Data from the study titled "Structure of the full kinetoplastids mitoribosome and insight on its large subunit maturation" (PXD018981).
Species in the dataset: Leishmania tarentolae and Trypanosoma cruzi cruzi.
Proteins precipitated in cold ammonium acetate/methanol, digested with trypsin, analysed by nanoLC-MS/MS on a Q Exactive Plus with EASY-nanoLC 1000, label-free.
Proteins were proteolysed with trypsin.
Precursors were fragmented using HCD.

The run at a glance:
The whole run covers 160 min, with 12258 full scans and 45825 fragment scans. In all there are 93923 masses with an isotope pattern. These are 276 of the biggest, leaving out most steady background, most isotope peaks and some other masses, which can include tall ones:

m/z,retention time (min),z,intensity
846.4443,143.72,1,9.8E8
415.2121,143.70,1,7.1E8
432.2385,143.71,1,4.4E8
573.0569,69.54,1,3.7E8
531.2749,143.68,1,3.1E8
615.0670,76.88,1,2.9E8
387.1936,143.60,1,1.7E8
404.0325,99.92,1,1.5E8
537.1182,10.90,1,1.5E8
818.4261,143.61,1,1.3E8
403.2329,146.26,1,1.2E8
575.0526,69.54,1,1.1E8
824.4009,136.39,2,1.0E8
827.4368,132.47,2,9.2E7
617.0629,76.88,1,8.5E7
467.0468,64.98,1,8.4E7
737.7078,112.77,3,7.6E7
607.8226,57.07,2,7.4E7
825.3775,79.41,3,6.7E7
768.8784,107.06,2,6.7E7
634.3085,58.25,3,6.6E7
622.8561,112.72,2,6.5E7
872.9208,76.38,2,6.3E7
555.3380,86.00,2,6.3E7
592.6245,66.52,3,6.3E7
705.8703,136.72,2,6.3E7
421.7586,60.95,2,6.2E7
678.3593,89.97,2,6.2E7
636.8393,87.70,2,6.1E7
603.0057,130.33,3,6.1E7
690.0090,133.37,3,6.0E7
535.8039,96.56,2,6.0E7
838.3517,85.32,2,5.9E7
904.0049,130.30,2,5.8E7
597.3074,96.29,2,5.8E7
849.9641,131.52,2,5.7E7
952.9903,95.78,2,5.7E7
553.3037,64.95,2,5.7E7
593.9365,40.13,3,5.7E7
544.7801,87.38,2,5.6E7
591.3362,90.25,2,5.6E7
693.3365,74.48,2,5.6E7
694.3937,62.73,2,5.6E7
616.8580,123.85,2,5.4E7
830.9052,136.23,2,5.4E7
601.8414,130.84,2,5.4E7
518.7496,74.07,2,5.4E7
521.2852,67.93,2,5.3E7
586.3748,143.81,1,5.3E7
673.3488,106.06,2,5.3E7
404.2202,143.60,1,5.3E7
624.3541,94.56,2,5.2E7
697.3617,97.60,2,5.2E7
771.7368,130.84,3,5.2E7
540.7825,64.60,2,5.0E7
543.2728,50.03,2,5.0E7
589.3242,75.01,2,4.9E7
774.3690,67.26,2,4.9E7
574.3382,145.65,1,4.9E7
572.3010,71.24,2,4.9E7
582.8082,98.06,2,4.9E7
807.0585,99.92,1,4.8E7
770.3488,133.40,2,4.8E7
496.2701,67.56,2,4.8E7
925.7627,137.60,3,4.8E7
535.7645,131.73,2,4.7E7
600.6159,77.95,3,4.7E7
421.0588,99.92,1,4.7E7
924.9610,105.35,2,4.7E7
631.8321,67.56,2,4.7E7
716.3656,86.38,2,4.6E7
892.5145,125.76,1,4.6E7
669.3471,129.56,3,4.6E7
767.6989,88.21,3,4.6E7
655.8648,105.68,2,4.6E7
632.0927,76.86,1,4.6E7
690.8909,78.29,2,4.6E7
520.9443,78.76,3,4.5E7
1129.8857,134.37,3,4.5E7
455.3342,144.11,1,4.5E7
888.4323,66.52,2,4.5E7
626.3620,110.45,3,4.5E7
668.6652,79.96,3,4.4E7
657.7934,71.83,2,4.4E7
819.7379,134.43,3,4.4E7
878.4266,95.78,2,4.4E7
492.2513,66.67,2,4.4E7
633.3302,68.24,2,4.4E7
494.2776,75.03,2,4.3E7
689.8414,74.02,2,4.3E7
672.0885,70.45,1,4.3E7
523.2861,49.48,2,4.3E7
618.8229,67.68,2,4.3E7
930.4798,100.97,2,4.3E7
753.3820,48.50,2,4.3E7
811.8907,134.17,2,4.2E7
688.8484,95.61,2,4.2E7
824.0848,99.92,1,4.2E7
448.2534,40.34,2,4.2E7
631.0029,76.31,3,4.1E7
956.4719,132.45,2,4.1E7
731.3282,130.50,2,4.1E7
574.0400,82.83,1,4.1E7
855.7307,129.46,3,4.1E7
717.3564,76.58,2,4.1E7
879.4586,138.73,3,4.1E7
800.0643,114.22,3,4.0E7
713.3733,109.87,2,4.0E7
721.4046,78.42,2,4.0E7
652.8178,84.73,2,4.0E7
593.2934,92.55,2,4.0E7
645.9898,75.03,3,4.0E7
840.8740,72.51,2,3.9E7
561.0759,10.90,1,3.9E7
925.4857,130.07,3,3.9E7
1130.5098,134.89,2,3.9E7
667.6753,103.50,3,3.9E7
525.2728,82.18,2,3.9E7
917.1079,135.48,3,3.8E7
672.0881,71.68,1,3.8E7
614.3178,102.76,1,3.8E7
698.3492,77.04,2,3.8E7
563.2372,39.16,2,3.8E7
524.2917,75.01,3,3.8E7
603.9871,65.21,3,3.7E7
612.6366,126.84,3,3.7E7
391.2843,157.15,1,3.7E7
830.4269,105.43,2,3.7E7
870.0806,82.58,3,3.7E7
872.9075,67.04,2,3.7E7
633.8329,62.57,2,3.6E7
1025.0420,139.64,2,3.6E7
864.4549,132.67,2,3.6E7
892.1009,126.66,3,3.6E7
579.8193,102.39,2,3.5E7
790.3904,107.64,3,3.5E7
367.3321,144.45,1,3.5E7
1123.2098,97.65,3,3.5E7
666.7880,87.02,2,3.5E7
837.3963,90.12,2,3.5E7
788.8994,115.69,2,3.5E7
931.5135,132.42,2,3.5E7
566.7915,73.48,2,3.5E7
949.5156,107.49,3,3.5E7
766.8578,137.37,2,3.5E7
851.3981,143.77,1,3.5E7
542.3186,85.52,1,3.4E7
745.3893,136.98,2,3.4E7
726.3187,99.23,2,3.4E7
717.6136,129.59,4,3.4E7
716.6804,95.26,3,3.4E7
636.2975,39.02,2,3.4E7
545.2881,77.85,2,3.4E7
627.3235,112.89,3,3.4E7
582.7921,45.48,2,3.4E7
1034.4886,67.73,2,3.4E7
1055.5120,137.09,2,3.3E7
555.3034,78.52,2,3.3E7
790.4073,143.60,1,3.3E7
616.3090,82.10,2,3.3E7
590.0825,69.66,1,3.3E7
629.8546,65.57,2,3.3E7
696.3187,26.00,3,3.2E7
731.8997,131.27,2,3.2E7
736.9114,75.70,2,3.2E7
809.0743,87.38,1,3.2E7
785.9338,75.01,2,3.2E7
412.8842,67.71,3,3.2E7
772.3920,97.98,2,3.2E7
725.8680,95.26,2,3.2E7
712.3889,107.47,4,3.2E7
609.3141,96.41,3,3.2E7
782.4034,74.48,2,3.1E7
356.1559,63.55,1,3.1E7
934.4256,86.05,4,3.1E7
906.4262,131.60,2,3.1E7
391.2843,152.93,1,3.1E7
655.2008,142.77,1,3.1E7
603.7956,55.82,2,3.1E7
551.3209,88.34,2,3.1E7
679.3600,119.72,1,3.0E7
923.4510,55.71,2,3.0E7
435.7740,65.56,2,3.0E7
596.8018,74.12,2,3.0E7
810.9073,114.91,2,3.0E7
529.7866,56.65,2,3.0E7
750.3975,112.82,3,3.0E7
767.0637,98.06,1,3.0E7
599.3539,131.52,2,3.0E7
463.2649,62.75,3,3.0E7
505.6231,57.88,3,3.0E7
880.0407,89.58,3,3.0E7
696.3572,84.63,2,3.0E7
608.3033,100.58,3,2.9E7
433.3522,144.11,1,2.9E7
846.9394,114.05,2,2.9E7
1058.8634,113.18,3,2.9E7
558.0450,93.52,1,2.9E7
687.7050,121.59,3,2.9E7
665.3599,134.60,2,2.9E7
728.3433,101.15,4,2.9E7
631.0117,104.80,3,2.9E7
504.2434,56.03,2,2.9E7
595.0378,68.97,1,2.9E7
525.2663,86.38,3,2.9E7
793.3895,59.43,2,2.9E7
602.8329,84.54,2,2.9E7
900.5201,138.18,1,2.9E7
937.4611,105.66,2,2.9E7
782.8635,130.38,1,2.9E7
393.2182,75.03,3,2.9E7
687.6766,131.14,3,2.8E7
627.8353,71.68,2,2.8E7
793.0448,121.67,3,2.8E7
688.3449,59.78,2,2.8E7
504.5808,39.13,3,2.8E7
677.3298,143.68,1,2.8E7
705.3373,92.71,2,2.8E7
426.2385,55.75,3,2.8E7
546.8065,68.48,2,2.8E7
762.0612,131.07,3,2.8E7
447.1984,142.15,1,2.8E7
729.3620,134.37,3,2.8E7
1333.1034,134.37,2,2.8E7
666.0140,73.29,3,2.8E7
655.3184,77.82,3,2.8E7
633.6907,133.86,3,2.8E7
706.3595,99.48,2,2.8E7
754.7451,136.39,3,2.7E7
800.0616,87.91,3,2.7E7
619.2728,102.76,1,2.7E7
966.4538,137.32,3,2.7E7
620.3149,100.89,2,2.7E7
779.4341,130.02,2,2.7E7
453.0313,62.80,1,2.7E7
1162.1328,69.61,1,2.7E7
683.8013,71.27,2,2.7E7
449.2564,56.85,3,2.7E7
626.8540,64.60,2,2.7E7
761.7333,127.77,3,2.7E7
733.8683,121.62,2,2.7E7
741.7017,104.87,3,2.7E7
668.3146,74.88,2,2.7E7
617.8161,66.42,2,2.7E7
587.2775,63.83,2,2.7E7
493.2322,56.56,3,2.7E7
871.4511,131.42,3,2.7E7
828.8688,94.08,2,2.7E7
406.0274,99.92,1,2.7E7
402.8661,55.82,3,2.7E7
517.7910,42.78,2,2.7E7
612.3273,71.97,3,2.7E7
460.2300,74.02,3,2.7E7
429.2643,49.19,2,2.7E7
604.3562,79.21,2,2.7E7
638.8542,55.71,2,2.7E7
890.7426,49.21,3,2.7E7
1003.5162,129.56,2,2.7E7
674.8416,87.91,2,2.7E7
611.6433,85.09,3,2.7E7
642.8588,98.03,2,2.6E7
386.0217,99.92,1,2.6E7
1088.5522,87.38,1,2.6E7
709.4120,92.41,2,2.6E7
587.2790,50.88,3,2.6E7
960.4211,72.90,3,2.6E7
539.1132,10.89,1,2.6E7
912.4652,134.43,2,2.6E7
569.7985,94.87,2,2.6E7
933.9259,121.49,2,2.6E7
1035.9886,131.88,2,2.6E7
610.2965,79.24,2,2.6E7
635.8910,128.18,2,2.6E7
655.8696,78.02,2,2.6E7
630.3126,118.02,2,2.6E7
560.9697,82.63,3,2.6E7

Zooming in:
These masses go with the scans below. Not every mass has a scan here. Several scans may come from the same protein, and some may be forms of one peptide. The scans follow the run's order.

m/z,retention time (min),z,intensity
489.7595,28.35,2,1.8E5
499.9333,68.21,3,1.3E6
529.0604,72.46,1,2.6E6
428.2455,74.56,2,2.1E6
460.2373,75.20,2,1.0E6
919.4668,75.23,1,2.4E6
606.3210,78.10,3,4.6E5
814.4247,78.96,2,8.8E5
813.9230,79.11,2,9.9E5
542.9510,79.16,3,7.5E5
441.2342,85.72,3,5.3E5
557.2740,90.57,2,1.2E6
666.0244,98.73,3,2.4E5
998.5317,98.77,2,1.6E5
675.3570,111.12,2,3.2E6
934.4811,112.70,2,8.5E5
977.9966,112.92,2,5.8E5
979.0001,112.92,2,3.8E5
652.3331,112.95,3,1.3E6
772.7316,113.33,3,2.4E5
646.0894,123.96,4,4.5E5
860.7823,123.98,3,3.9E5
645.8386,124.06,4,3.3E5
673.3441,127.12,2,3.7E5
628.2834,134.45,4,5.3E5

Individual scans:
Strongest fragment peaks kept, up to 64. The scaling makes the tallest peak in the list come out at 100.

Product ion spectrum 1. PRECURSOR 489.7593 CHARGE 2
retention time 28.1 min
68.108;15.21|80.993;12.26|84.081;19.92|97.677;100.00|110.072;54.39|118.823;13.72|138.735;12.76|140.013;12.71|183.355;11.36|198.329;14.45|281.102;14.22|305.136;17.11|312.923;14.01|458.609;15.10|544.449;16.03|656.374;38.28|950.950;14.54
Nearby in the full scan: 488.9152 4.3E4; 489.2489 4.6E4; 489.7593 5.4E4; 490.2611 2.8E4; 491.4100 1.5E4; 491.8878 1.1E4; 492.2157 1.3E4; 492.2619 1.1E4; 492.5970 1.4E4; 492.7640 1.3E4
Interpreted peaks: Imm-H at 110.072, b3-H2O at 305.136, y6 at 656.374
Assignment: NAHPPSLSR
Estimated confidence: possible
Protein: Major vault protein-like protein (LtaPh_2102200, A0A640KGN1), if the peptide is right

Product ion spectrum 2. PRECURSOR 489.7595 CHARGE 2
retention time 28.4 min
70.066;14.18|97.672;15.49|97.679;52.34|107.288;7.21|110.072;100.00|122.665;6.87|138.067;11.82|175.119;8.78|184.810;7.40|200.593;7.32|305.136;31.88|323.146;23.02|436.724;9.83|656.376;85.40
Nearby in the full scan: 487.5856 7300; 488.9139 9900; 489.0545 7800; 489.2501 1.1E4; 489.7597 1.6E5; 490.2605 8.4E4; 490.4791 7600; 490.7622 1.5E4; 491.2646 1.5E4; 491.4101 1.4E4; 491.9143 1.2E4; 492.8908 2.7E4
Interpreted peaks: Imm-P at 70.066, Imm-H at 110.072, y1 at 175.119, b3-H2O at 305.136, b3 at 323.146, y6 at 656.376
Assignment: NAHPPSLSR
Estimated confidence: probable
Protein: Major vault protein-like protein (LtaPh_2102200, A0A640KGN1)

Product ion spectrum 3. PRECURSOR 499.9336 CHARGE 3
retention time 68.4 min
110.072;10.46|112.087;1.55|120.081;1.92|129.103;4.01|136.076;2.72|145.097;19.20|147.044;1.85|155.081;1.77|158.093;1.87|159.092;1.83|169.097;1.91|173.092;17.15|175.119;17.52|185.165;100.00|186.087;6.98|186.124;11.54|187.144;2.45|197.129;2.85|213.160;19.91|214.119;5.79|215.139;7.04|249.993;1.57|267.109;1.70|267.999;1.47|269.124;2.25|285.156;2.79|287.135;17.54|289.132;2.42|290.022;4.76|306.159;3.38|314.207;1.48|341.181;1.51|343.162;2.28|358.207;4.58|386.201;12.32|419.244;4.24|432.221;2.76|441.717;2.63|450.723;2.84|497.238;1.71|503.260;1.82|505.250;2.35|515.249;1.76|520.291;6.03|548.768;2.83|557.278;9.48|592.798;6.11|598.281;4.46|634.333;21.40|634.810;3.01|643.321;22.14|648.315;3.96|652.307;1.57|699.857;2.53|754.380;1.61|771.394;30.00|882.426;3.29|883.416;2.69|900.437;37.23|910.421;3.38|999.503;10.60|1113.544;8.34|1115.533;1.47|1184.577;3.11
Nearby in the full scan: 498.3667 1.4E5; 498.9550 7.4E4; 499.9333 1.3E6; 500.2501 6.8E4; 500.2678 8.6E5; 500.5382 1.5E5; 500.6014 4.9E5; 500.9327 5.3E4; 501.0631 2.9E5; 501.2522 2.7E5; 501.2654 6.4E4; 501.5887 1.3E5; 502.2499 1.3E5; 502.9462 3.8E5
Interpreted peaks: Imm-H at 110.072, Imm-R-NH3 at 112.087, internal-TA-CO at 145.097, internal-TA-H2O at 155.081, y1-NH3 at 158.093, internal-TA at 173.092, y1 at 175.119, a2 at 185.165, internal-AN at 186.087, internal-NV-CO at 186.124, internal-IT-CO at 187.144, internal-IT-H2O at 197.129, b2 at 213.160, internal-NV at 214.119, internal-IT at 215.139, internal-EH at 267.109, internal-TAN-H2O at 269.124, internal-ANV at 285.156, internal-TAN at 287.135, y2-NH3 at 289.132, y2 at 306.159, b3 at 314.207, internal-NVE at 343.162, y6^2+ at 386.201, y3 at 419.244, y7-H2O^2+ at 441.717, y7^2+ at 450.723, y4-NH3 at 503.260, y4 at 520.291, y9-NH3^2+ at 548.768, y9^2+ at 557.278, y10^2+ at 592.798, y5 at 634.333, y11-NH3^2+ at 634.810, y11^2+ at 643.321, y12^2+ at 699.857, y6 at 771.394, y7-H2O at 882.426, y7-NH3 at 883.416, y7 at 900.437, y8 at 999.503, y9 at 1113.544, y10 at 1184.577
Assignment: VITANVEHNTLMR
Estimated confidence: confident
Protein: Major vault protein-like protein (LtaPh_2102200, A0A640KGN1)

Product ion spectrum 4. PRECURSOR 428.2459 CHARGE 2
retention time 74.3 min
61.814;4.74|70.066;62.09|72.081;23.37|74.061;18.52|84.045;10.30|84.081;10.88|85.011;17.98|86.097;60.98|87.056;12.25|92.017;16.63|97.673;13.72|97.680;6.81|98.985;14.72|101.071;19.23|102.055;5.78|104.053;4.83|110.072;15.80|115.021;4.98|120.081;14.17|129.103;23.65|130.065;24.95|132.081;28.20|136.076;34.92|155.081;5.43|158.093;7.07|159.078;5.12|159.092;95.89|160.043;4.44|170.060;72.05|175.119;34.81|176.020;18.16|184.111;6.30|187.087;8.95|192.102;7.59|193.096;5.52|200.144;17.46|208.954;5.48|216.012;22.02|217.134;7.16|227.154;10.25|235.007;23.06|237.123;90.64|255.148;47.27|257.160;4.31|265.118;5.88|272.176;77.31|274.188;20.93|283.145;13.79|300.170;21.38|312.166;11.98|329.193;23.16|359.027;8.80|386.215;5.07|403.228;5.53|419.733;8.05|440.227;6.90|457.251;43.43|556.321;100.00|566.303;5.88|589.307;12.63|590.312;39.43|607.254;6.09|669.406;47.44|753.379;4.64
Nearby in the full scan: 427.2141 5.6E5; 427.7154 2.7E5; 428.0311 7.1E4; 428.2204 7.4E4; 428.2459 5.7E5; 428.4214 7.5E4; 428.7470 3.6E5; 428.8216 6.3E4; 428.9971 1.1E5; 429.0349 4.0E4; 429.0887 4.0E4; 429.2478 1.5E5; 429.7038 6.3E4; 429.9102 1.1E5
Interpreted peaks: Imm-P at 70.066, Imm-V at 72.081, Imm-Q-NH3 at 84.045, Imm-L/I at 86.097, Imm-Q at 101.071, internal-GP at 155.081, y1-NH3 at 158.093, Imm-W at 159.092, y1 at 175.119, y2-NH3 at 255.148, y2 at 272.176, b2 at 300.170, y3-NH3 at 312.166, y3 at 329.193, parent-NH3^2+ at 419.733, y4-NH3 at 440.227, y4 at 457.251, y5 at 556.321, b5-H2O at 566.303, y6 at 669.406
Assignment: WLVQGPR
Estimated confidence: confident
Protein: Major vault protein-like protein (LtaPh_2102200, A0A640KGN1)

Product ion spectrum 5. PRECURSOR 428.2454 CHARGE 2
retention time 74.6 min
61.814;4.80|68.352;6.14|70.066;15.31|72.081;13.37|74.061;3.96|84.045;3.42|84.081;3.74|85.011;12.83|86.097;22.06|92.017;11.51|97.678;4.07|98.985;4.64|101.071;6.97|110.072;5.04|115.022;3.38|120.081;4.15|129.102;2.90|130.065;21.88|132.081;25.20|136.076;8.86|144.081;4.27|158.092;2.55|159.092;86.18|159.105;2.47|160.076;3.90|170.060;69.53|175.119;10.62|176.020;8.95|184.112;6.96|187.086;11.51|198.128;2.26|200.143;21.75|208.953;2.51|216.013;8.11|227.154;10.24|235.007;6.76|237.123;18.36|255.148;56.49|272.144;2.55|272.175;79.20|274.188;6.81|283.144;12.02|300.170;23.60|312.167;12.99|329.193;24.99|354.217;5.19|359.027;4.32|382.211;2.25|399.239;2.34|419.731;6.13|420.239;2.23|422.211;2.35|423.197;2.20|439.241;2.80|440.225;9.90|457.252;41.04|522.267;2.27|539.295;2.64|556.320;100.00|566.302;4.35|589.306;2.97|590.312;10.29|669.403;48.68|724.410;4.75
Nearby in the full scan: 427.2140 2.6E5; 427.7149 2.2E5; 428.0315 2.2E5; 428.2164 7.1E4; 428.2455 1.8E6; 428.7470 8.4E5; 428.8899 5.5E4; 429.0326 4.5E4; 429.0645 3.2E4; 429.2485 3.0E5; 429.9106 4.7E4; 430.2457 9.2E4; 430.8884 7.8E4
Same precursor as scan 4 and at about the same time. Recurring here: that scan's b2, y1, y2, y3, y4, y5 and y6.
Interpreted peaks: Imm-P at 70.066, Imm-V at 72.081, Imm-Q-NH3 at 84.045, Imm-L/I at 86.097, Imm-Q at 101.071, y1-NH3 at 158.092, Imm-W at 159.092, y1 at 175.119, y2-NH3 at 255.148, y2 at 272.175, b2 at 300.170, y3-NH3 at 312.167, y3 at 329.193, internal-VQGP at 382.211, b3 at 399.239, parent-NH3^2+ at 419.731, y4-H2O at 439.241, y4-NH3 at 440.225, y4 at 457.252, y5-NH3 at 539.295, y5 at 556.320, b5-H2O at 566.302, y6 at 669.403
Assignment: WLVQGPR
Estimated confidence: confident
Protein: Major vault protein-like protein (LtaPh_2102200, A0A640KGN1)

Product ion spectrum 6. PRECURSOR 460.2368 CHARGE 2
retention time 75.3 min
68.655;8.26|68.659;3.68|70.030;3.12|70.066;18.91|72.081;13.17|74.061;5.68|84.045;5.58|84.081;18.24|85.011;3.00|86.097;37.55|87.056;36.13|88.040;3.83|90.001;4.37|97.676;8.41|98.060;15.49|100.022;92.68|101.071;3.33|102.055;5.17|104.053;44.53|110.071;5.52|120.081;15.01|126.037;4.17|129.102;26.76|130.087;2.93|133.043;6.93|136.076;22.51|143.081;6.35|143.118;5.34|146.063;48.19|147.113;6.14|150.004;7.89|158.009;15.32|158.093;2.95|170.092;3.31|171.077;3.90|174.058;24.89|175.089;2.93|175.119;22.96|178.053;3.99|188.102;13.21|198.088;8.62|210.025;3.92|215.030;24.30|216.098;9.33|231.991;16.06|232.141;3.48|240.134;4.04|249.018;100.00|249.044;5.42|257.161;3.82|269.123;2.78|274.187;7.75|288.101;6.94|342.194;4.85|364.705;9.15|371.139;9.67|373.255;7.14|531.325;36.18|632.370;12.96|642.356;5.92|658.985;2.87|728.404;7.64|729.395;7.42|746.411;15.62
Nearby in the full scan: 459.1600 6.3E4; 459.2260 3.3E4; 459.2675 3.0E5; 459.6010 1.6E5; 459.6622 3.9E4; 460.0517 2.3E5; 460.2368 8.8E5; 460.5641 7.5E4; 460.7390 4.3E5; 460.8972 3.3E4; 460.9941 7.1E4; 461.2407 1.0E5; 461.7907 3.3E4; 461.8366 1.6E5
Interpreted peaks: Imm-V at 72.081, Imm-T at 74.061, Imm-N at 87.056, Imm-M at 104.053, a1 at 146.063, y1-NH3 at 158.093, b1 at 174.058, y1 at 175.119, y2-NH3 at 257.161, y2 at 274.187, b2 at 288.101, y7-H2O^2+ at 364.705, b3-H2O at 371.139, y3 at 373.255, y5 at 531.325, y6 at 632.370, y7-H2O at 728.404, y7-NH3 at 729.395, y7 at 746.411
Assignment: (ac)-MNTASVVR
Estimated confidence: confident
Protein: Major vault protein-like protein (LtaPh_2102200, A0A640KGN1)

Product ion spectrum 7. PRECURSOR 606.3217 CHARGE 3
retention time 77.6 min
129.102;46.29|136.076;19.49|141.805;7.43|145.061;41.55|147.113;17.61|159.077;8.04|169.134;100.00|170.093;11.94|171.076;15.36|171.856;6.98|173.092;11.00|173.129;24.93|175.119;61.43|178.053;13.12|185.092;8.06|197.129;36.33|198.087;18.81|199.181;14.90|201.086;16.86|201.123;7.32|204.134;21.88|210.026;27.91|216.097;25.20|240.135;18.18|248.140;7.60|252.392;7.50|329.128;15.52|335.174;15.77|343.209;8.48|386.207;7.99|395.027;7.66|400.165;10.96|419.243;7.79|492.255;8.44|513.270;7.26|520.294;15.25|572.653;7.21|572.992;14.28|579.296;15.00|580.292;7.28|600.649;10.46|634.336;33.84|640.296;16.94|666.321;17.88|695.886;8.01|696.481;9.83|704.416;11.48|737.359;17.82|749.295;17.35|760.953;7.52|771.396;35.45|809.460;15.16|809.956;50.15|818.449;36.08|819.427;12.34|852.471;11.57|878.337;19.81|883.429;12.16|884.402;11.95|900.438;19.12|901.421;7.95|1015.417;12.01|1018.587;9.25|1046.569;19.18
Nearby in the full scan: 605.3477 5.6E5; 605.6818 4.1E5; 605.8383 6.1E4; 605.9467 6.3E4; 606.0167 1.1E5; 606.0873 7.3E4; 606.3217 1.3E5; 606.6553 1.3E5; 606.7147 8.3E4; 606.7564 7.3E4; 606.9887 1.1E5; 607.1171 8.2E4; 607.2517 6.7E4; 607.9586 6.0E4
Compared with scan 3, this peptide measures about 319.16 Da heavier. Shared peaks include scan 3's y1, y4, y5, y6, y6^2+ and y7.
Interpreted peaks: Imm-Y at 136.076, y1 at 175.119, y6^2+ at 386.207, b3 at 419.243, y4 at 520.294, parent-NH3^3+ at 600.649, y5 at 634.336, b6 at 704.416, y6 at 771.396, b7 at 818.449, y7 at 900.438, b9 at 1046.569
Assignment: YRVITANVEHNTLMR
Estimated confidence: confident
Protein: Major vault protein-like protein (LtaPh_2102200, A0A640KGN1)

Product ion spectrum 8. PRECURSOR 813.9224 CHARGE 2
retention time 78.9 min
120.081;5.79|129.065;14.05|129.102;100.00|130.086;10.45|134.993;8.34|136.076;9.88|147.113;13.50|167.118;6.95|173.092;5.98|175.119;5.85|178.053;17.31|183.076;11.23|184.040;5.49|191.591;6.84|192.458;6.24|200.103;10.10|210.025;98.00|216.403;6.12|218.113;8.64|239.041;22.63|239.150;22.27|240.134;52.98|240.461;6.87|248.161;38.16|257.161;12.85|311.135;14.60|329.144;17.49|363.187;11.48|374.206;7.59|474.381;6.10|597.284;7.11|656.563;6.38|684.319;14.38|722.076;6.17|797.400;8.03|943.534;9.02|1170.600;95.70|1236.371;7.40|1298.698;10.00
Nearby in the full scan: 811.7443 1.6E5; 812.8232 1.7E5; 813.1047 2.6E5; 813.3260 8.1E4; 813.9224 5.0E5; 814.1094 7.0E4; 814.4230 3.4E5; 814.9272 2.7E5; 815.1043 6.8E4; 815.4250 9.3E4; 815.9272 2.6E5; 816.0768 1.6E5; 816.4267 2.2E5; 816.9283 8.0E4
Interpreted peaks: y1-H2O at 129.102, y1-NH3 at 130.086, Imm-Y at 136.076, y1 at 147.113, a2 at 173.092, b2-H2O at 183.076, y2 at 248.161, b3-H2O at 311.135, b3 at 329.144, y3 at 363.187, internal-PYL at 374.206, y5 at 597.284, y6 at 684.319, y7 at 797.400, b8 at 943.534, y10 at 1170.600, y11 at 1298.698
Assignment: EAQKPYLISYADTK
Estimated confidence: confident
Protein: Major vault protein-like protein (LtaPh_2102200, A0A640KGN1)

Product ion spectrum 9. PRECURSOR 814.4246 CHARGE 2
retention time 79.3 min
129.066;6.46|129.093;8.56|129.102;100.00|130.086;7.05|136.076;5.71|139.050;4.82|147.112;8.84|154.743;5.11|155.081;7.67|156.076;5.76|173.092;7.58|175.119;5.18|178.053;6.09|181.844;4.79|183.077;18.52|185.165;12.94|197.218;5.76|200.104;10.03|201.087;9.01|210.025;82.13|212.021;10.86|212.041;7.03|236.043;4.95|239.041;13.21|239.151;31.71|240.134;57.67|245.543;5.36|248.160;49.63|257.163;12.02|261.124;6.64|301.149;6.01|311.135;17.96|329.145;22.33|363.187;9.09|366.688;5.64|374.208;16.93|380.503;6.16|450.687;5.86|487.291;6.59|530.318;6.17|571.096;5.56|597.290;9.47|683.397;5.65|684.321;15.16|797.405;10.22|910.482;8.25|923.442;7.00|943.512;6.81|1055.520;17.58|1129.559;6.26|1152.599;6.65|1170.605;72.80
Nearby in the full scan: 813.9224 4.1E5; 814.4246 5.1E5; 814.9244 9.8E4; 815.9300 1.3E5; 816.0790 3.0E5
Interpreted peaks: y1-H2O at 129.102, y1-NH3 at 130.086, Imm-Y at 136.076, y1 at 147.112, a2 at 173.092, b2-H2O at 183.077, b2 at 201.087, y2 at 248.160, a3 at 301.149, b3-H2O at 311.135, b3 at 329.145, y3 at 363.187, internal-PYL at 374.208, internal-PYLI at 487.291, y5 at 597.290, y6 at 684.321, y7 at 797.405, y8 at 910.482, y10-H2O at 1152.599, y10 at 1170.605
Assignment: EAQKPYLISYADTK as its M+1 isotope
Estimated confidence: confident
Protein: Major vault protein-like protein (LtaPh_2102200, A0A640KGN1)

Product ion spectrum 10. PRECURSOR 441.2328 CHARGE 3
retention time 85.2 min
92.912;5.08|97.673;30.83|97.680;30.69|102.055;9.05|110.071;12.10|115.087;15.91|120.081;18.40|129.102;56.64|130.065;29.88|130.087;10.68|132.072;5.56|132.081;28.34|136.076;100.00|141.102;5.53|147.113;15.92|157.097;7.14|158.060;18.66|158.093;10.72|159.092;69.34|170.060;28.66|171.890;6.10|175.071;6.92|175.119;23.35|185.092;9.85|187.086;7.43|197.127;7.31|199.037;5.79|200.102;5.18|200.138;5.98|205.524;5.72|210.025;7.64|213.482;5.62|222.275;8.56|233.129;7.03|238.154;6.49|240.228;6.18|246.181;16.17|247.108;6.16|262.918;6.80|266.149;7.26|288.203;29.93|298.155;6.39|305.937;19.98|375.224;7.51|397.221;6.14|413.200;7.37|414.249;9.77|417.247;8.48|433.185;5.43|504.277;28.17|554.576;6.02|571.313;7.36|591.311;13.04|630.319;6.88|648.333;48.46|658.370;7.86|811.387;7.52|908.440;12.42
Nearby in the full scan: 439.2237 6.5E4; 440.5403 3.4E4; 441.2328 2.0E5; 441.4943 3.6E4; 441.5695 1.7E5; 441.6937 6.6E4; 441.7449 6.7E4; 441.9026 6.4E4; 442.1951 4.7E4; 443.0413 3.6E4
Interpreted peaks: Imm-E at 102.055, Imm-Y at 136.076, b2^2+ at 158.093, Imm-W at 159.092, internal-SS at 175.071, y1 at 175.119, internal-VP at 197.127, y2 at 288.203, b2-NH3 at 298.155, b3-NH3 at 397.221, b3 at 414.249, y3 at 417.247, y4 at 504.277, y5 at 591.311, y6-H2O at 630.319, y6 at 648.333, y7 at 811.387, y8 at 908.440
Assignment: WKVPYGSSELR
Estimated confidence: probable
Protein: Major vault protein-like protein (LtaPh_2102200, A0A640KGN1)

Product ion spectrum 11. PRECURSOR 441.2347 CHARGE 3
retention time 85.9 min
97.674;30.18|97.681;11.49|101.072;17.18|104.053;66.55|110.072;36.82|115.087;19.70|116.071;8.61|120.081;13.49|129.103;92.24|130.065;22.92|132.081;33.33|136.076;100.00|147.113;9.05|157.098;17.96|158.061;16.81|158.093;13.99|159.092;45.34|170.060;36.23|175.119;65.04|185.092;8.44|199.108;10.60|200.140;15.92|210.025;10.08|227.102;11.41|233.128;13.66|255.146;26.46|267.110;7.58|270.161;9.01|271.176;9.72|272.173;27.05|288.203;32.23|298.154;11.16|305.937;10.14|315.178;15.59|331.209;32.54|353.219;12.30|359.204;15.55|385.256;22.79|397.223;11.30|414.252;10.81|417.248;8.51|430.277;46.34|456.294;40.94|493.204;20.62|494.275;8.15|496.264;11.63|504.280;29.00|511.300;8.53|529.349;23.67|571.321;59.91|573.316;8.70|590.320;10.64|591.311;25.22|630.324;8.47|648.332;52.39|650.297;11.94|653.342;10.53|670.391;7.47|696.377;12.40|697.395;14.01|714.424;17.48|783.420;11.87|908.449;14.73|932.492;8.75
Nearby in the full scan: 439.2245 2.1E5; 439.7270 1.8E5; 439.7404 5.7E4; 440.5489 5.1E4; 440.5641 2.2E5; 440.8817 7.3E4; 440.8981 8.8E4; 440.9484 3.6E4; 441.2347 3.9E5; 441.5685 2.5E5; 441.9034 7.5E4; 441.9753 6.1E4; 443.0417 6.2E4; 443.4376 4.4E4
Same precursor as scan 10. Shared peaks include that scan's b3, y1, y2, y3, y4, y5, y6 and y8.
Interpreted peaks: Imm-Y at 136.076, b2^2+ at 158.093, Imm-W at 159.092, y1 at 175.119, y2-NH3 at 271.176, y2 at 288.203, b2-NH3 at 298.154, b2 at 315.178, b3-NH3 at 397.223, b3 at 414.252, y3 at 417.248, b4-NH3 at 494.275, y4 at 504.280, b4 at 511.300, y5 at 591.311, y6-H2O at 630.324, y6 at 648.332, y8 at 908.449
Assignment: WKVPYGSSELR
Estimated confidence: confident
Protein: Major vault protein-like protein (LtaPh_2102200, A0A640KGN1)

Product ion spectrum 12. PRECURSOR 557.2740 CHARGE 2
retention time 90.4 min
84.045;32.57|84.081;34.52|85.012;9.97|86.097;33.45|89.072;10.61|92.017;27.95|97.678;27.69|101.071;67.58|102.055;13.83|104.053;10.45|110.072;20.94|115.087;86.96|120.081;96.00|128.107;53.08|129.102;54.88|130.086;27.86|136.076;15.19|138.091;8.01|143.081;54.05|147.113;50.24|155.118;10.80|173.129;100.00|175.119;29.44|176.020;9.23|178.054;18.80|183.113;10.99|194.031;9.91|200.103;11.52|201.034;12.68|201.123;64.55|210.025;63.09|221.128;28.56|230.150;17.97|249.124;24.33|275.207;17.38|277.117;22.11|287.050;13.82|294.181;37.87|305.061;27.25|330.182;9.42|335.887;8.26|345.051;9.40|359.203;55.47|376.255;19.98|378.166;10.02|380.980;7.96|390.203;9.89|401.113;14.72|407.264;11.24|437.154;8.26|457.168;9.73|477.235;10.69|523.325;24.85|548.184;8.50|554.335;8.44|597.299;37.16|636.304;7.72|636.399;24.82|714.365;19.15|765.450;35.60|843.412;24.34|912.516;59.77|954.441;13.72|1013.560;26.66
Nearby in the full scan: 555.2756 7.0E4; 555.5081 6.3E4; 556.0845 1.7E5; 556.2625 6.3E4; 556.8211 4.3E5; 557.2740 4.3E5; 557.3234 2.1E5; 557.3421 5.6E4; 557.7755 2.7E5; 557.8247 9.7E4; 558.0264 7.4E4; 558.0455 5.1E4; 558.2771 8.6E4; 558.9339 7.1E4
Interpreted peaks: Imm-E-H2O at 84.045, Imm-K-NH3 at 84.081, Imm-L/I at 86.097, Imm-Q at 101.071, Imm-E at 102.055, a2 at 115.087, Imm-F at 120.081, y1-H2O at 129.102, y1-NH3 at 130.086, b2 at 143.081, y1 at 147.113, y2 at 294.181, y3 at 407.264, y7-H2O^2+ at 477.235, y4 at 554.335, y5 at 714.365, y6 at 843.412, y7-NH3 at 954.441
Assignment: AAQEC(cam)FLFK
Estimated confidence: confident
Protein: Major vault protein-like protein (LtaPh_2102200, A0A640KGN1)
Further peaks fit a co-eluting peptide: VTFELFTKK/2 at m/z 556.82, with b2 at 201.123, y2 at 275.207, y3 at 376.255, y4 at 523.325, y6 at 765.450, y7 at 912.516

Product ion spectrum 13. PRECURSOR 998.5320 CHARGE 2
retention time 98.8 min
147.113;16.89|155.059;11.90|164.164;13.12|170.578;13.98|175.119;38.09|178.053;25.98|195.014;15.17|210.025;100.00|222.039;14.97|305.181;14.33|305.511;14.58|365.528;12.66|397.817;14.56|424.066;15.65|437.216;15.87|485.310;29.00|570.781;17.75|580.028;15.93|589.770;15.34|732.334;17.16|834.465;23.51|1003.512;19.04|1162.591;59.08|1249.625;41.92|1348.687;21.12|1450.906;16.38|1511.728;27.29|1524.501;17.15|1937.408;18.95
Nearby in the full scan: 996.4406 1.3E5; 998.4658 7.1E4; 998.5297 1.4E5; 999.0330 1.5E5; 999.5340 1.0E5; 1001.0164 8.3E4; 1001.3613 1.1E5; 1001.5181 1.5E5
Interpreted peaks: y1 at 147.113, y3 at 305.181, b5 at 485.310, b8 at 834.465, y10 at 1162.591, y11 at 1249.625, y12 at 1348.687, y13 at 1511.728
Assignment: KVTGVYVSPPQVC(cam)YLSAK
Estimated confidence: probable
Protein: Major vault protein-like protein (LtaPh_2102200, A0A640KGN1)

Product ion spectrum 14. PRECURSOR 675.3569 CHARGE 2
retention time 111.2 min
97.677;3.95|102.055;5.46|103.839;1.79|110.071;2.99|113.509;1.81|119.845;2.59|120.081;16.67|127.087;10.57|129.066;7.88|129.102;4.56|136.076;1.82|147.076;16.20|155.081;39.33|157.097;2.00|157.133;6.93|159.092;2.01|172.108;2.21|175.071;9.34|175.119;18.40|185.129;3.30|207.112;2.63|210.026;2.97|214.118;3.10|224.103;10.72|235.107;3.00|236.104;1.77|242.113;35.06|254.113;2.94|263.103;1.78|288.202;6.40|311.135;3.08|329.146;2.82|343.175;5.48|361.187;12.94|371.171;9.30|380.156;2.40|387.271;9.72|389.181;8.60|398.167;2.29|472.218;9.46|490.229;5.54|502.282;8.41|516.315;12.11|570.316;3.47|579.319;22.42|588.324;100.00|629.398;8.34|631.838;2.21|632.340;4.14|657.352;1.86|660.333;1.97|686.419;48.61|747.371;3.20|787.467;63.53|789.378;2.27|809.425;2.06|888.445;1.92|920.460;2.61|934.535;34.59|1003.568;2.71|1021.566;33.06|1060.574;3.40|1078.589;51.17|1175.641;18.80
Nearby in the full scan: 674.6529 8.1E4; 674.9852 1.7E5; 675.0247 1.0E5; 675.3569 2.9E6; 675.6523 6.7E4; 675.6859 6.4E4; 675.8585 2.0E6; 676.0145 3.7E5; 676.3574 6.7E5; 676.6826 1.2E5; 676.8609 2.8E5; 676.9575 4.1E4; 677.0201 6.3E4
Interpreted peaks: Imm-E at 102.055, Imm-F at 120.081, internal-PG-CO at 127.087, a2 at 147.076, internal-PG at 155.081, b2 at 175.071, y1 at 175.119, internal-SF-CO at 207.112, internal-SPG-H2O at 224.103, internal-SF at 235.107, internal-SPG at 242.113, b3-H2O at 254.113, y2 at 288.202, b4-H2O at 311.135, b4 at 329.146, y3 at 387.271, internal-PGSF at 389.181, b5-H2O at 398.167, internal-PGSFT at 490.229, y9-H2O^2+ at 502.282, y4 at 516.315, y11-H2O^2+ at 579.319, y11^2+ at 588.324, y5 at 629.398, y12^2+ at 631.838, y6 at 686.419, y7 at 787.467, y8 at 934.535, y9 at 1021.566, y10-H2O at 1060.574, y10 at 1078.589, y11 at 1175.641
Assignment: SSPGSFTGLEVLR
Estimated confidence: confident
Protein: Major vault protein-like protein (LtaPh_2102200, A0A640KGN1)

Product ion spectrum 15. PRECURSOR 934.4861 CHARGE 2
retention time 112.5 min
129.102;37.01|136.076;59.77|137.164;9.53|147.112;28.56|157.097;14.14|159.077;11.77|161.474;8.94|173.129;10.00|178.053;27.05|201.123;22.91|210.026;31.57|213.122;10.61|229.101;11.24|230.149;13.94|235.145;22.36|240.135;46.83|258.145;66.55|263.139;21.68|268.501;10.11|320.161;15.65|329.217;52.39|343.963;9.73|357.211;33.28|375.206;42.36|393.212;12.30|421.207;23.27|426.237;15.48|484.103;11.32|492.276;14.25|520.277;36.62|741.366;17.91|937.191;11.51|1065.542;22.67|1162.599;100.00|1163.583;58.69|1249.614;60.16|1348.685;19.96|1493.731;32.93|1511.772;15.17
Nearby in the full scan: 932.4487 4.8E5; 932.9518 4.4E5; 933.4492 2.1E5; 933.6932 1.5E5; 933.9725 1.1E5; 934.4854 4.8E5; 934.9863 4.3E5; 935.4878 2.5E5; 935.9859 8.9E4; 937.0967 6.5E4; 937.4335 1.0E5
Compared with scan 13, the neutral mass is about 128.09 Da lighter. Recurring here: scan 13's y1, y10, y11 and y12. Moved by the same mass: that scan's b5 to 357.211 (b4 here).
Interpreted peaks: y1-H2O at 129.102, Imm-Y at 136.076, y1 at 147.112, internal-GV at 157.097, internal-TG at 159.077, a2 at 173.129, b2 at 201.123, a3 at 230.149, internal-VY-CO at 235.145, b3-H2O at 240.135, b3 at 258.145, internal-VY at 263.139, internal-GVY at 320.161, a4 at 329.217, b4 at 357.211, internal-TGVY at 421.207, b5 at 520.277, y6 at 741.366, y9 at 1065.542, y10 at 1162.599, y11 at 1249.614, y12 at 1348.685, y13-H2O at 1493.731, y13 at 1511.772
Assignment: VTGVYVSPPQVC(cam)YLSAK
Estimated confidence: confident
Protein: Major vault protein-like protein (LtaPh_2102200, A0A640KGN1)

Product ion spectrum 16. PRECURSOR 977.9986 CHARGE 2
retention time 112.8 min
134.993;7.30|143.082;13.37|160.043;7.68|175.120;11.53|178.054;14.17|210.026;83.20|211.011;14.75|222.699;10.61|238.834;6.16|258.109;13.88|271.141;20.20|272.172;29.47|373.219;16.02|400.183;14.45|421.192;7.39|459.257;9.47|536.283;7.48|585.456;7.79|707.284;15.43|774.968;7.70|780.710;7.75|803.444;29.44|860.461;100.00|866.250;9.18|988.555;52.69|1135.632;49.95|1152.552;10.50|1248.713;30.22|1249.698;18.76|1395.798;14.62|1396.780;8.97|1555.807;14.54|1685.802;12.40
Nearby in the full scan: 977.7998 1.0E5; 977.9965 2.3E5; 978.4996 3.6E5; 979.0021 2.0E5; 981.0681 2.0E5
Compared with scan 12, the neutral mass is about 841.45 Da heavier. Recurring here: scan 12's b2. Moved by the same mass: scan 12's y1 to 988.555 (y9 here), y2 to 1135.632 (y10 here), y3 to 1248.713 (y11 here), y4 to 1395.798 (y12 here), y5 to 1555.807 (y13 here).
Interpreted peaks: b2 at 143.082, y1 at 175.120, internal-QE at 258.109, b3 at 271.141, y2 at 272.172, y3 at 373.219, b4 at 400.183, internal-C(cam)FL at 421.192, y4 at 536.283, b6 at 707.284, y7 at 803.444, y8 at 860.461, y9 at 988.555, y10 at 1135.632, b10 at 1152.552, y11 at 1248.713, y12 at 1395.798, y13 at 1555.807
Assignment: AAQEC(cam)FLFKGPGLYTPR
Estimated confidence: confident
Protein: Major vault protein-like protein (LtaPh_2102200, A0A640KGN1)

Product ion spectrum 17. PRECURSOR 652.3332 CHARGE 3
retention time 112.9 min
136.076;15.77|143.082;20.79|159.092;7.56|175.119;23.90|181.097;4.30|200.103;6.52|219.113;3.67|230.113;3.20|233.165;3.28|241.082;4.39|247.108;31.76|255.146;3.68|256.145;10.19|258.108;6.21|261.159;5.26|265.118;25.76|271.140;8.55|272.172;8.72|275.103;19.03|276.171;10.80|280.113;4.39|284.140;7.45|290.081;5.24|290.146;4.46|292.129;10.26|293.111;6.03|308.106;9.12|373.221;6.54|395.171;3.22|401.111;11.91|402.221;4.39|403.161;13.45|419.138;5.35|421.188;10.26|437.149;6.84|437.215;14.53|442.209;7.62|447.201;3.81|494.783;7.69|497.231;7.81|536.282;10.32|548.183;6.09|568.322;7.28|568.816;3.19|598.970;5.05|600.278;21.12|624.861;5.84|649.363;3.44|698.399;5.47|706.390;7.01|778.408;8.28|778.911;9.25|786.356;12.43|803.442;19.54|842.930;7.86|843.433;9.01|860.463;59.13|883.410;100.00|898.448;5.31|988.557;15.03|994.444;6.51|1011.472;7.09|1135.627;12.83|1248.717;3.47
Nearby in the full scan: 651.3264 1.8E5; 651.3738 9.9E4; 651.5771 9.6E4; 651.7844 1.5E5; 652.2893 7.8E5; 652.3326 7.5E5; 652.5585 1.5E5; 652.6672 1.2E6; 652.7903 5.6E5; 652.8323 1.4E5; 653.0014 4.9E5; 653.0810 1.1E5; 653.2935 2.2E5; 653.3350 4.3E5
Same neutral mass as scan 16, in a different charge state and at about the same time. Shared peaks include scan 16's y2, y3, y4, y7, y8, y9, y10 and y11.
Interpreted peaks: Imm-Y at 136.076, b2 at 143.082, y1 at 175.119, y2-NH3 at 255.146, b3 at 271.140, y2 at 272.172, y3 at 373.221, y7^2+ at 402.221, internal-EC(cam)F-H2O at 419.138, internal-C(cam)FL at 421.188, internal-EC(cam)F at 437.149, y9^2+ at 494.783, y4 at 536.282, y10^2+ at 568.322, y11^2+ at 624.861, y5 at 649.363, y12^2+ at 698.399, y6 at 706.390, y13^2+ at 778.408, y13^2+ isotope at 778.911, y7 at 803.442, y14^2+ at 842.930, y8-NH3 at 843.433, y8 at 860.463, y15-NH3^2+ at 898.448, y9 at 988.557, y10 at 1135.627, y11 at 1248.717
Assignment: AAQEC(cam)FLFKGPGLYTPR
Estimated confidence: confident
Protein: Major vault protein-like protein (LtaPh_2102200, A0A640KGN1)
Further peaks fit a co-eluting peptide: EYQPWYFDR/2 at m/z 652.29, with y2 at 290.146, b2 at 293.111, y3 at 437.215, y4 at 600.278, y5 at 786.356, y6 at 883.410, y7 at 1011.472

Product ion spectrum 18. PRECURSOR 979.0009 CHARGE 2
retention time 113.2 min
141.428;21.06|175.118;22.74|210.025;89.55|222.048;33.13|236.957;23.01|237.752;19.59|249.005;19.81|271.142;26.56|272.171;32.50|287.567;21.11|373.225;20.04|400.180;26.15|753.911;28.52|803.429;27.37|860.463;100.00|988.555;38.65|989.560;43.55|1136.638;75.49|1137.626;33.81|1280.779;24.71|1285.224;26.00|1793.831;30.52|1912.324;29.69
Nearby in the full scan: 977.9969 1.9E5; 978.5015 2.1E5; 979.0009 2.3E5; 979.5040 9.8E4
Interpreted peaks: y1 at 175.118, b3 at 271.142, y2 at 272.171, y3 at 373.225, b4 at 400.180, y7 at 803.429, y8 at 860.463, y9 at 988.555, y9 isotope at 989.560
Assignment: AAQEC(cam)FLFKGPGLYTPR as its M+2 isotope
Estimated confidence: confident
Protein: Major vault protein-like protein (LtaPh_2102200, A0A640KGN1)

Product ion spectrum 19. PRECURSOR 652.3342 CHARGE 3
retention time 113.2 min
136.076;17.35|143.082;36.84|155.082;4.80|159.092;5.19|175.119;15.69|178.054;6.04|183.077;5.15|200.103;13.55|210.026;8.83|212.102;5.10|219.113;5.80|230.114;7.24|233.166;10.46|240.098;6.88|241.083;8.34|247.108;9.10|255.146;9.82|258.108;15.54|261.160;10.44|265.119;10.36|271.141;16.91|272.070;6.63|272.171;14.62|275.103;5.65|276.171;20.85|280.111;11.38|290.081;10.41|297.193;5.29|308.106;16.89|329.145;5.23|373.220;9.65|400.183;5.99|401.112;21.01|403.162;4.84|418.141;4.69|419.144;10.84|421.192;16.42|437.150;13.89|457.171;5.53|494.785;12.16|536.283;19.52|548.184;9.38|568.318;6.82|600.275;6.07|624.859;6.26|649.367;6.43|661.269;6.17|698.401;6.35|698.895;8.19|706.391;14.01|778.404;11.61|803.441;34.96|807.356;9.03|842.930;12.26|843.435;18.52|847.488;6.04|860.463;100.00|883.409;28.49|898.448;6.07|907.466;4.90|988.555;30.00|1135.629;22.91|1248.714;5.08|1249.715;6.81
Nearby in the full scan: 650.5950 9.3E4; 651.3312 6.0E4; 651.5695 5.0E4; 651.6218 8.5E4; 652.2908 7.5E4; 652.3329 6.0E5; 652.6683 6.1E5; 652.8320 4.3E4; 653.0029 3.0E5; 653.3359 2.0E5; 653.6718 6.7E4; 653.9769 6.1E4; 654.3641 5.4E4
Same neutral mass as scan 16, in a different charge state and at about the same time. Shared peaks include that scan's y2, y3, y4, y7, y8, y9, y10 and y11.
Interpreted peaks: Imm-Y at 136.076, b2 at 143.082, internal-GP at 155.082, y1 at 175.119, internal-AQ at 200.103, internal-GPG at 212.102, internal-QE-CO at 230.114, internal-FL-CO at 233.166, internal-QE-H2O at 240.098, internal-YT-H2O at 247.108, y2-NH3 at 255.146, internal-QE at 258.108, internal-FL at 261.160, internal-YT at 265.119, b3 at 271.141, internal-EC(cam)-H2O at 272.070, y2 at 272.171, internal-FK at 276.171, internal-C(cam)F-CO at 280.111, internal-EC(cam) at 290.081, internal-C(cam)F at 308.106, internal-AQE at 329.145, y3 at 373.220, b4 at 400.183, internal-QEC(cam) at 418.141, internal-C(cam)FL at 421.192, internal-EC(cam)F at 437.150, y9^2+ at 494.785, y4 at 536.283, y10^2+ at 568.318, y11^2+ at 624.859, y5 at 649.367, y6 at 706.391, y13^2+ at 778.404, y7 at 803.441, y14^2+ at 842.930, y8-NH3 at 843.435, y8 at 860.463, y15-NH3^2+ at 898.448, y9 at 988.555, y10 at 1135.629, y11 at 1248.714, y11 isotope at 1249.715
Assignment: AAQEC(cam)FLFKGPGLYTPR
Estimated confidence: confident
Protein: Major vault protein-like protein (LtaPh_2102200, A0A640KGN1)

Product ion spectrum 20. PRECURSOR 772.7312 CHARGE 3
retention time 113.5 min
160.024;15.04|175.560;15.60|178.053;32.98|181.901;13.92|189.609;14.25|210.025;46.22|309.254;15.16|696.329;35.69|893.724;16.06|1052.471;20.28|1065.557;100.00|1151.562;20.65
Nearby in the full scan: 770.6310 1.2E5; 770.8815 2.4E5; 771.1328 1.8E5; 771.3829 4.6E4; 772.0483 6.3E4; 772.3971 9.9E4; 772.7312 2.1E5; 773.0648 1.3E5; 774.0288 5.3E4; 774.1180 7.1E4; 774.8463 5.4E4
Interpreted peaks: b6 at 696.329, b9 at 1052.471, y9 at 1065.557, b10 at 1151.562
Assignment: LHETSQPC(cam)VVVPPSYFVEVK as its M+1 isotope
Estimated confidence: possible
Protein: Major vault protein-like protein (LtaPh_2102200, A0A640KGN1), if the peptide is right

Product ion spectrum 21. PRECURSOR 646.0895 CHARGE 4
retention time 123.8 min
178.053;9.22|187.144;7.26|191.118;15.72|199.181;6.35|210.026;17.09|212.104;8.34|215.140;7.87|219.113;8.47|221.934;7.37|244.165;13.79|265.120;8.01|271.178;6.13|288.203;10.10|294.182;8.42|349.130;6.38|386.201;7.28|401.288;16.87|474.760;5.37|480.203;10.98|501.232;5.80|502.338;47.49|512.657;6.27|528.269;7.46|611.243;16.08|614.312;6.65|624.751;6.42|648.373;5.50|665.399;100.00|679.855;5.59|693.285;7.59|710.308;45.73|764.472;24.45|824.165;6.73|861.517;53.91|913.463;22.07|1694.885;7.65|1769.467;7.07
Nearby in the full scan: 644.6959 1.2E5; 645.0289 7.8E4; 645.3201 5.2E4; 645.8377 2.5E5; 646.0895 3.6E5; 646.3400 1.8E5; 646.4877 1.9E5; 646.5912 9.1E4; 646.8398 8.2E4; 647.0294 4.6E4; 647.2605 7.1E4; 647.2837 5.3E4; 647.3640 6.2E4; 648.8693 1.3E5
Interpreted peaks: internal-TL-CO at 187.144, b2 at 212.104, internal-TL at 215.140, internal-YT at 265.120, y2-NH3 at 271.178, y2 at 288.203, internal-PPV at 294.182, internal-KADA at 386.201, y3 at 401.288, b4 at 480.203, y4 at 502.338, internal-PTTLD at 528.269, b5 at 611.243, y5-NH3 at 648.373, y5 at 665.399, b6-NH3 at 693.285, b6 at 710.308, y6 at 764.472, y7 at 861.517
Assignment: NPMHMVPTTLDKADAPPVYTLLR as its M+1 isotope
Estimated confidence: probable
Protein: Major vault protein-like protein (LtaPh_2102200, A0A640KGN1)

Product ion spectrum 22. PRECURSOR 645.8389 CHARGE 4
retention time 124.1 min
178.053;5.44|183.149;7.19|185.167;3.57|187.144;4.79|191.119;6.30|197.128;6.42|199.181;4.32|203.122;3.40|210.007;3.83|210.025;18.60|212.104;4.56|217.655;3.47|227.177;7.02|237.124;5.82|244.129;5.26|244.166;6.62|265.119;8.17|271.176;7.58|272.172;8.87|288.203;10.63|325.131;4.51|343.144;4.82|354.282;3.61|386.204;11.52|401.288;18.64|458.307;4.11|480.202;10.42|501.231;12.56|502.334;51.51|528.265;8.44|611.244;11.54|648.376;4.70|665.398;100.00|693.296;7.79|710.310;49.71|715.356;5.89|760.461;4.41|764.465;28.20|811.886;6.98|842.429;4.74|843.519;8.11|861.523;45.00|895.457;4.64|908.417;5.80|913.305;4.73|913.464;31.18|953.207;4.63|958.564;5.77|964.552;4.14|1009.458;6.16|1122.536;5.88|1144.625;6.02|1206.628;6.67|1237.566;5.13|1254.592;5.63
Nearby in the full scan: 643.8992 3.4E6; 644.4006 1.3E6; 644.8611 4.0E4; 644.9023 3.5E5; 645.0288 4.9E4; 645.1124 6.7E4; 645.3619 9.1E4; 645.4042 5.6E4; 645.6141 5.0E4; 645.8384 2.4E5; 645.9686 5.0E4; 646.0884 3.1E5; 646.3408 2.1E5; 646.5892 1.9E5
Interpreted peaks: internal-VP at 197.128, internal-LL-CO at 199.181, b2 at 212.104, internal-LL at 227.177, internal-YT-CO at 237.124, internal-DK at 244.129, internal-YT at 265.119, y2-NH3 at 271.176, y2 at 288.203, b3-H2O at 325.131, b3 at 343.144, internal-KADA at 386.204, y3 at 401.288, b4 at 480.202, y4 at 502.334, internal-PTTLD at 528.265, b5 at 611.244, y5-NH3 at 648.376, y5 at 665.398, b6 at 710.310, y6 at 764.465, b15^2+ at 811.886, y7-H2O at 843.519, y7 at 861.523, b8 at 908.417, y8 at 958.564, b9 at 1009.458, b10 at 1122.536, y10 at 1144.625, b11 at 1237.566
Assignment: NPMHMVPTTLDKADAPPVYTLLR
Estimated confidence: confident
Protein: Major vault protein-like protein (LtaPh_2102200, A0A640KGN1)

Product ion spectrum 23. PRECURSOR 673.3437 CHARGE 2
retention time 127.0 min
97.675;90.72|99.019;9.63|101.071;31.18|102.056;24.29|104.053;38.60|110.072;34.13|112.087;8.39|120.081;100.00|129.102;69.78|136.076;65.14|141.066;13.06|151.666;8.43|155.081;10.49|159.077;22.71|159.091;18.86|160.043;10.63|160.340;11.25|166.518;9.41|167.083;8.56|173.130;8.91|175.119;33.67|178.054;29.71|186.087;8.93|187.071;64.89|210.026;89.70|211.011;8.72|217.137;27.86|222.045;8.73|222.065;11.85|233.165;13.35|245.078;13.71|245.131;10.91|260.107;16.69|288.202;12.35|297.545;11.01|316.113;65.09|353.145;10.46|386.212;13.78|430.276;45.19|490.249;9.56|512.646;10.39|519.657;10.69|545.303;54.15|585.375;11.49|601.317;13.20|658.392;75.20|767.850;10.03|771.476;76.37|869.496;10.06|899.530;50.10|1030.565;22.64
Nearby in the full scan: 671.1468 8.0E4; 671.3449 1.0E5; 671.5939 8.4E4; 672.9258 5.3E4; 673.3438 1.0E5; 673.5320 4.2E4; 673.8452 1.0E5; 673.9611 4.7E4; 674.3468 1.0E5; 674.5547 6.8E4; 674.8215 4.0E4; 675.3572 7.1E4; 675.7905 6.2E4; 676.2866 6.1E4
Interpreted peaks: Imm-Q at 101.071, Imm-E at 102.056, Imm-M at 104.053, Imm-R-NH3 at 112.087, a2 at 159.077, y1 at 175.119, b2 at 187.071, y2 at 288.202, b3 at 316.113, y4 at 430.276, y5 at 545.303, y6 at 658.392, y7 at 771.476, y8 at 899.530, y9 at 1030.565
Assignment: ADEMQLLDAAIR
Estimated confidence: confident
Protein: Major vault protein-like protein (LtaPh_2102200, A0A640KGN1)

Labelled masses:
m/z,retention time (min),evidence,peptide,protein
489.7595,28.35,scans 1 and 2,NAHPPSLSR,Major vault protein-like protein (A0A640KGN1)
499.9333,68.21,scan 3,VITANVEHNTLMR,Major vault protein-like protein (A0A640KGN1)
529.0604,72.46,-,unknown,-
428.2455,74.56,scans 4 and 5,WLVQGPR,Major vault protein-like protein (A0A640KGN1)
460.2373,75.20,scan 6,(ac)-MNTASVVR,Major vault protein-like protein (A0A640KGN1)
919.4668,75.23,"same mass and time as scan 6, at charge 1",(ac)-MNTASVVR,Major vault protein-like protein (A0A640KGN1)
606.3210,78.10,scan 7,YRVITANVEHNTLMR,Major vault protein-like protein (A0A640KGN1)
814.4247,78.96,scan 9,EAQKPYLISYADTK as its M+1 isotope,Major vault protein-like protein (A0A640KGN1)
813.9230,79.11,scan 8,EAQKPYLISYADTK,Major vault protein-like protein (A0A640KGN1)
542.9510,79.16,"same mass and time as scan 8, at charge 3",EAQKPYLISYADTK,Major vault protein-like protein (A0A640KGN1)
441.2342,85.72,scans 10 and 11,WKVPYGSSELR,Major vault protein-like protein (A0A640KGN1)
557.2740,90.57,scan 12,AAQEC(cam)FLFK,Major vault protein-like protein (A0A640KGN1)
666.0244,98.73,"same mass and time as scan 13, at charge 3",KVTGVYVSPPQVC(cam)YLSAK,Major vault protein-like protein (A0A640KGN1)
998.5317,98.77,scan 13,KVTGVYVSPPQVC(cam)YLSAK,Major vault protein-like protein (A0A640KGN1)
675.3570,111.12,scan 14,SSPGSFTGLEVLR,Major vault protein-like protein (A0A640KGN1)
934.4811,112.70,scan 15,VTGVYVSPPQVC(cam)YLSAK,Major vault protein-like protein (A0A640KGN1)
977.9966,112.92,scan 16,AAQEC(cam)FLFKGPGLYTPR,Major vault protein-like protein (A0A640KGN1)
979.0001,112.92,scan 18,AAQEC(cam)FLFKGPGLYTPR as its M+2 isotope,Major vault protein-like protein (A0A640KGN1)
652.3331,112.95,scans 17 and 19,AAQEC(cam)FLFKGPGLYTPR,Major vault protein-like protein (A0A640KGN1)
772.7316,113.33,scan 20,LHETSQPC(cam)VVVPPSYFVEVK as its M+1 isotope (uncertain),"Major vault protein-like protein (A0A640KGN1), if the peptide is right"
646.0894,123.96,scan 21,NPMHMVPTTLDKADAPPVYTLLR as its M+1 isotope,Major vault protein-like protein (A0A640KGN1)
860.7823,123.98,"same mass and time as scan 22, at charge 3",NPMHMVPTTLDKADAPPVYTLLR,Major vault protein-like protein (A0A640KGN1)
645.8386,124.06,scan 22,NPMHMVPTTLDKADAPPVYTLLR,Major vault protein-like protein (A0A640KGN1)
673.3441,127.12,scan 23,ADEMQLLDAAIR,Major vault protein-like protein (A0A640KGN1)
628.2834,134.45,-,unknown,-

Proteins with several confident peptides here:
- Scans 2, 3, 4, 5, 6, 7, 8, 9, 10, 11, 12, 13, 14, 15, 16, 17, 18, 19, 21, 22 and 23: 14 peptides of Major vault protein-like protein (LtaPh_2102200, A0A640KGN1). These scans cover residues 1-8, 63-98, 102-112, 164-180, 188-205, 270-283, 381-387, 524-544 and 549-563 of its 958 residues. Scans 1 and 20 may belong here too.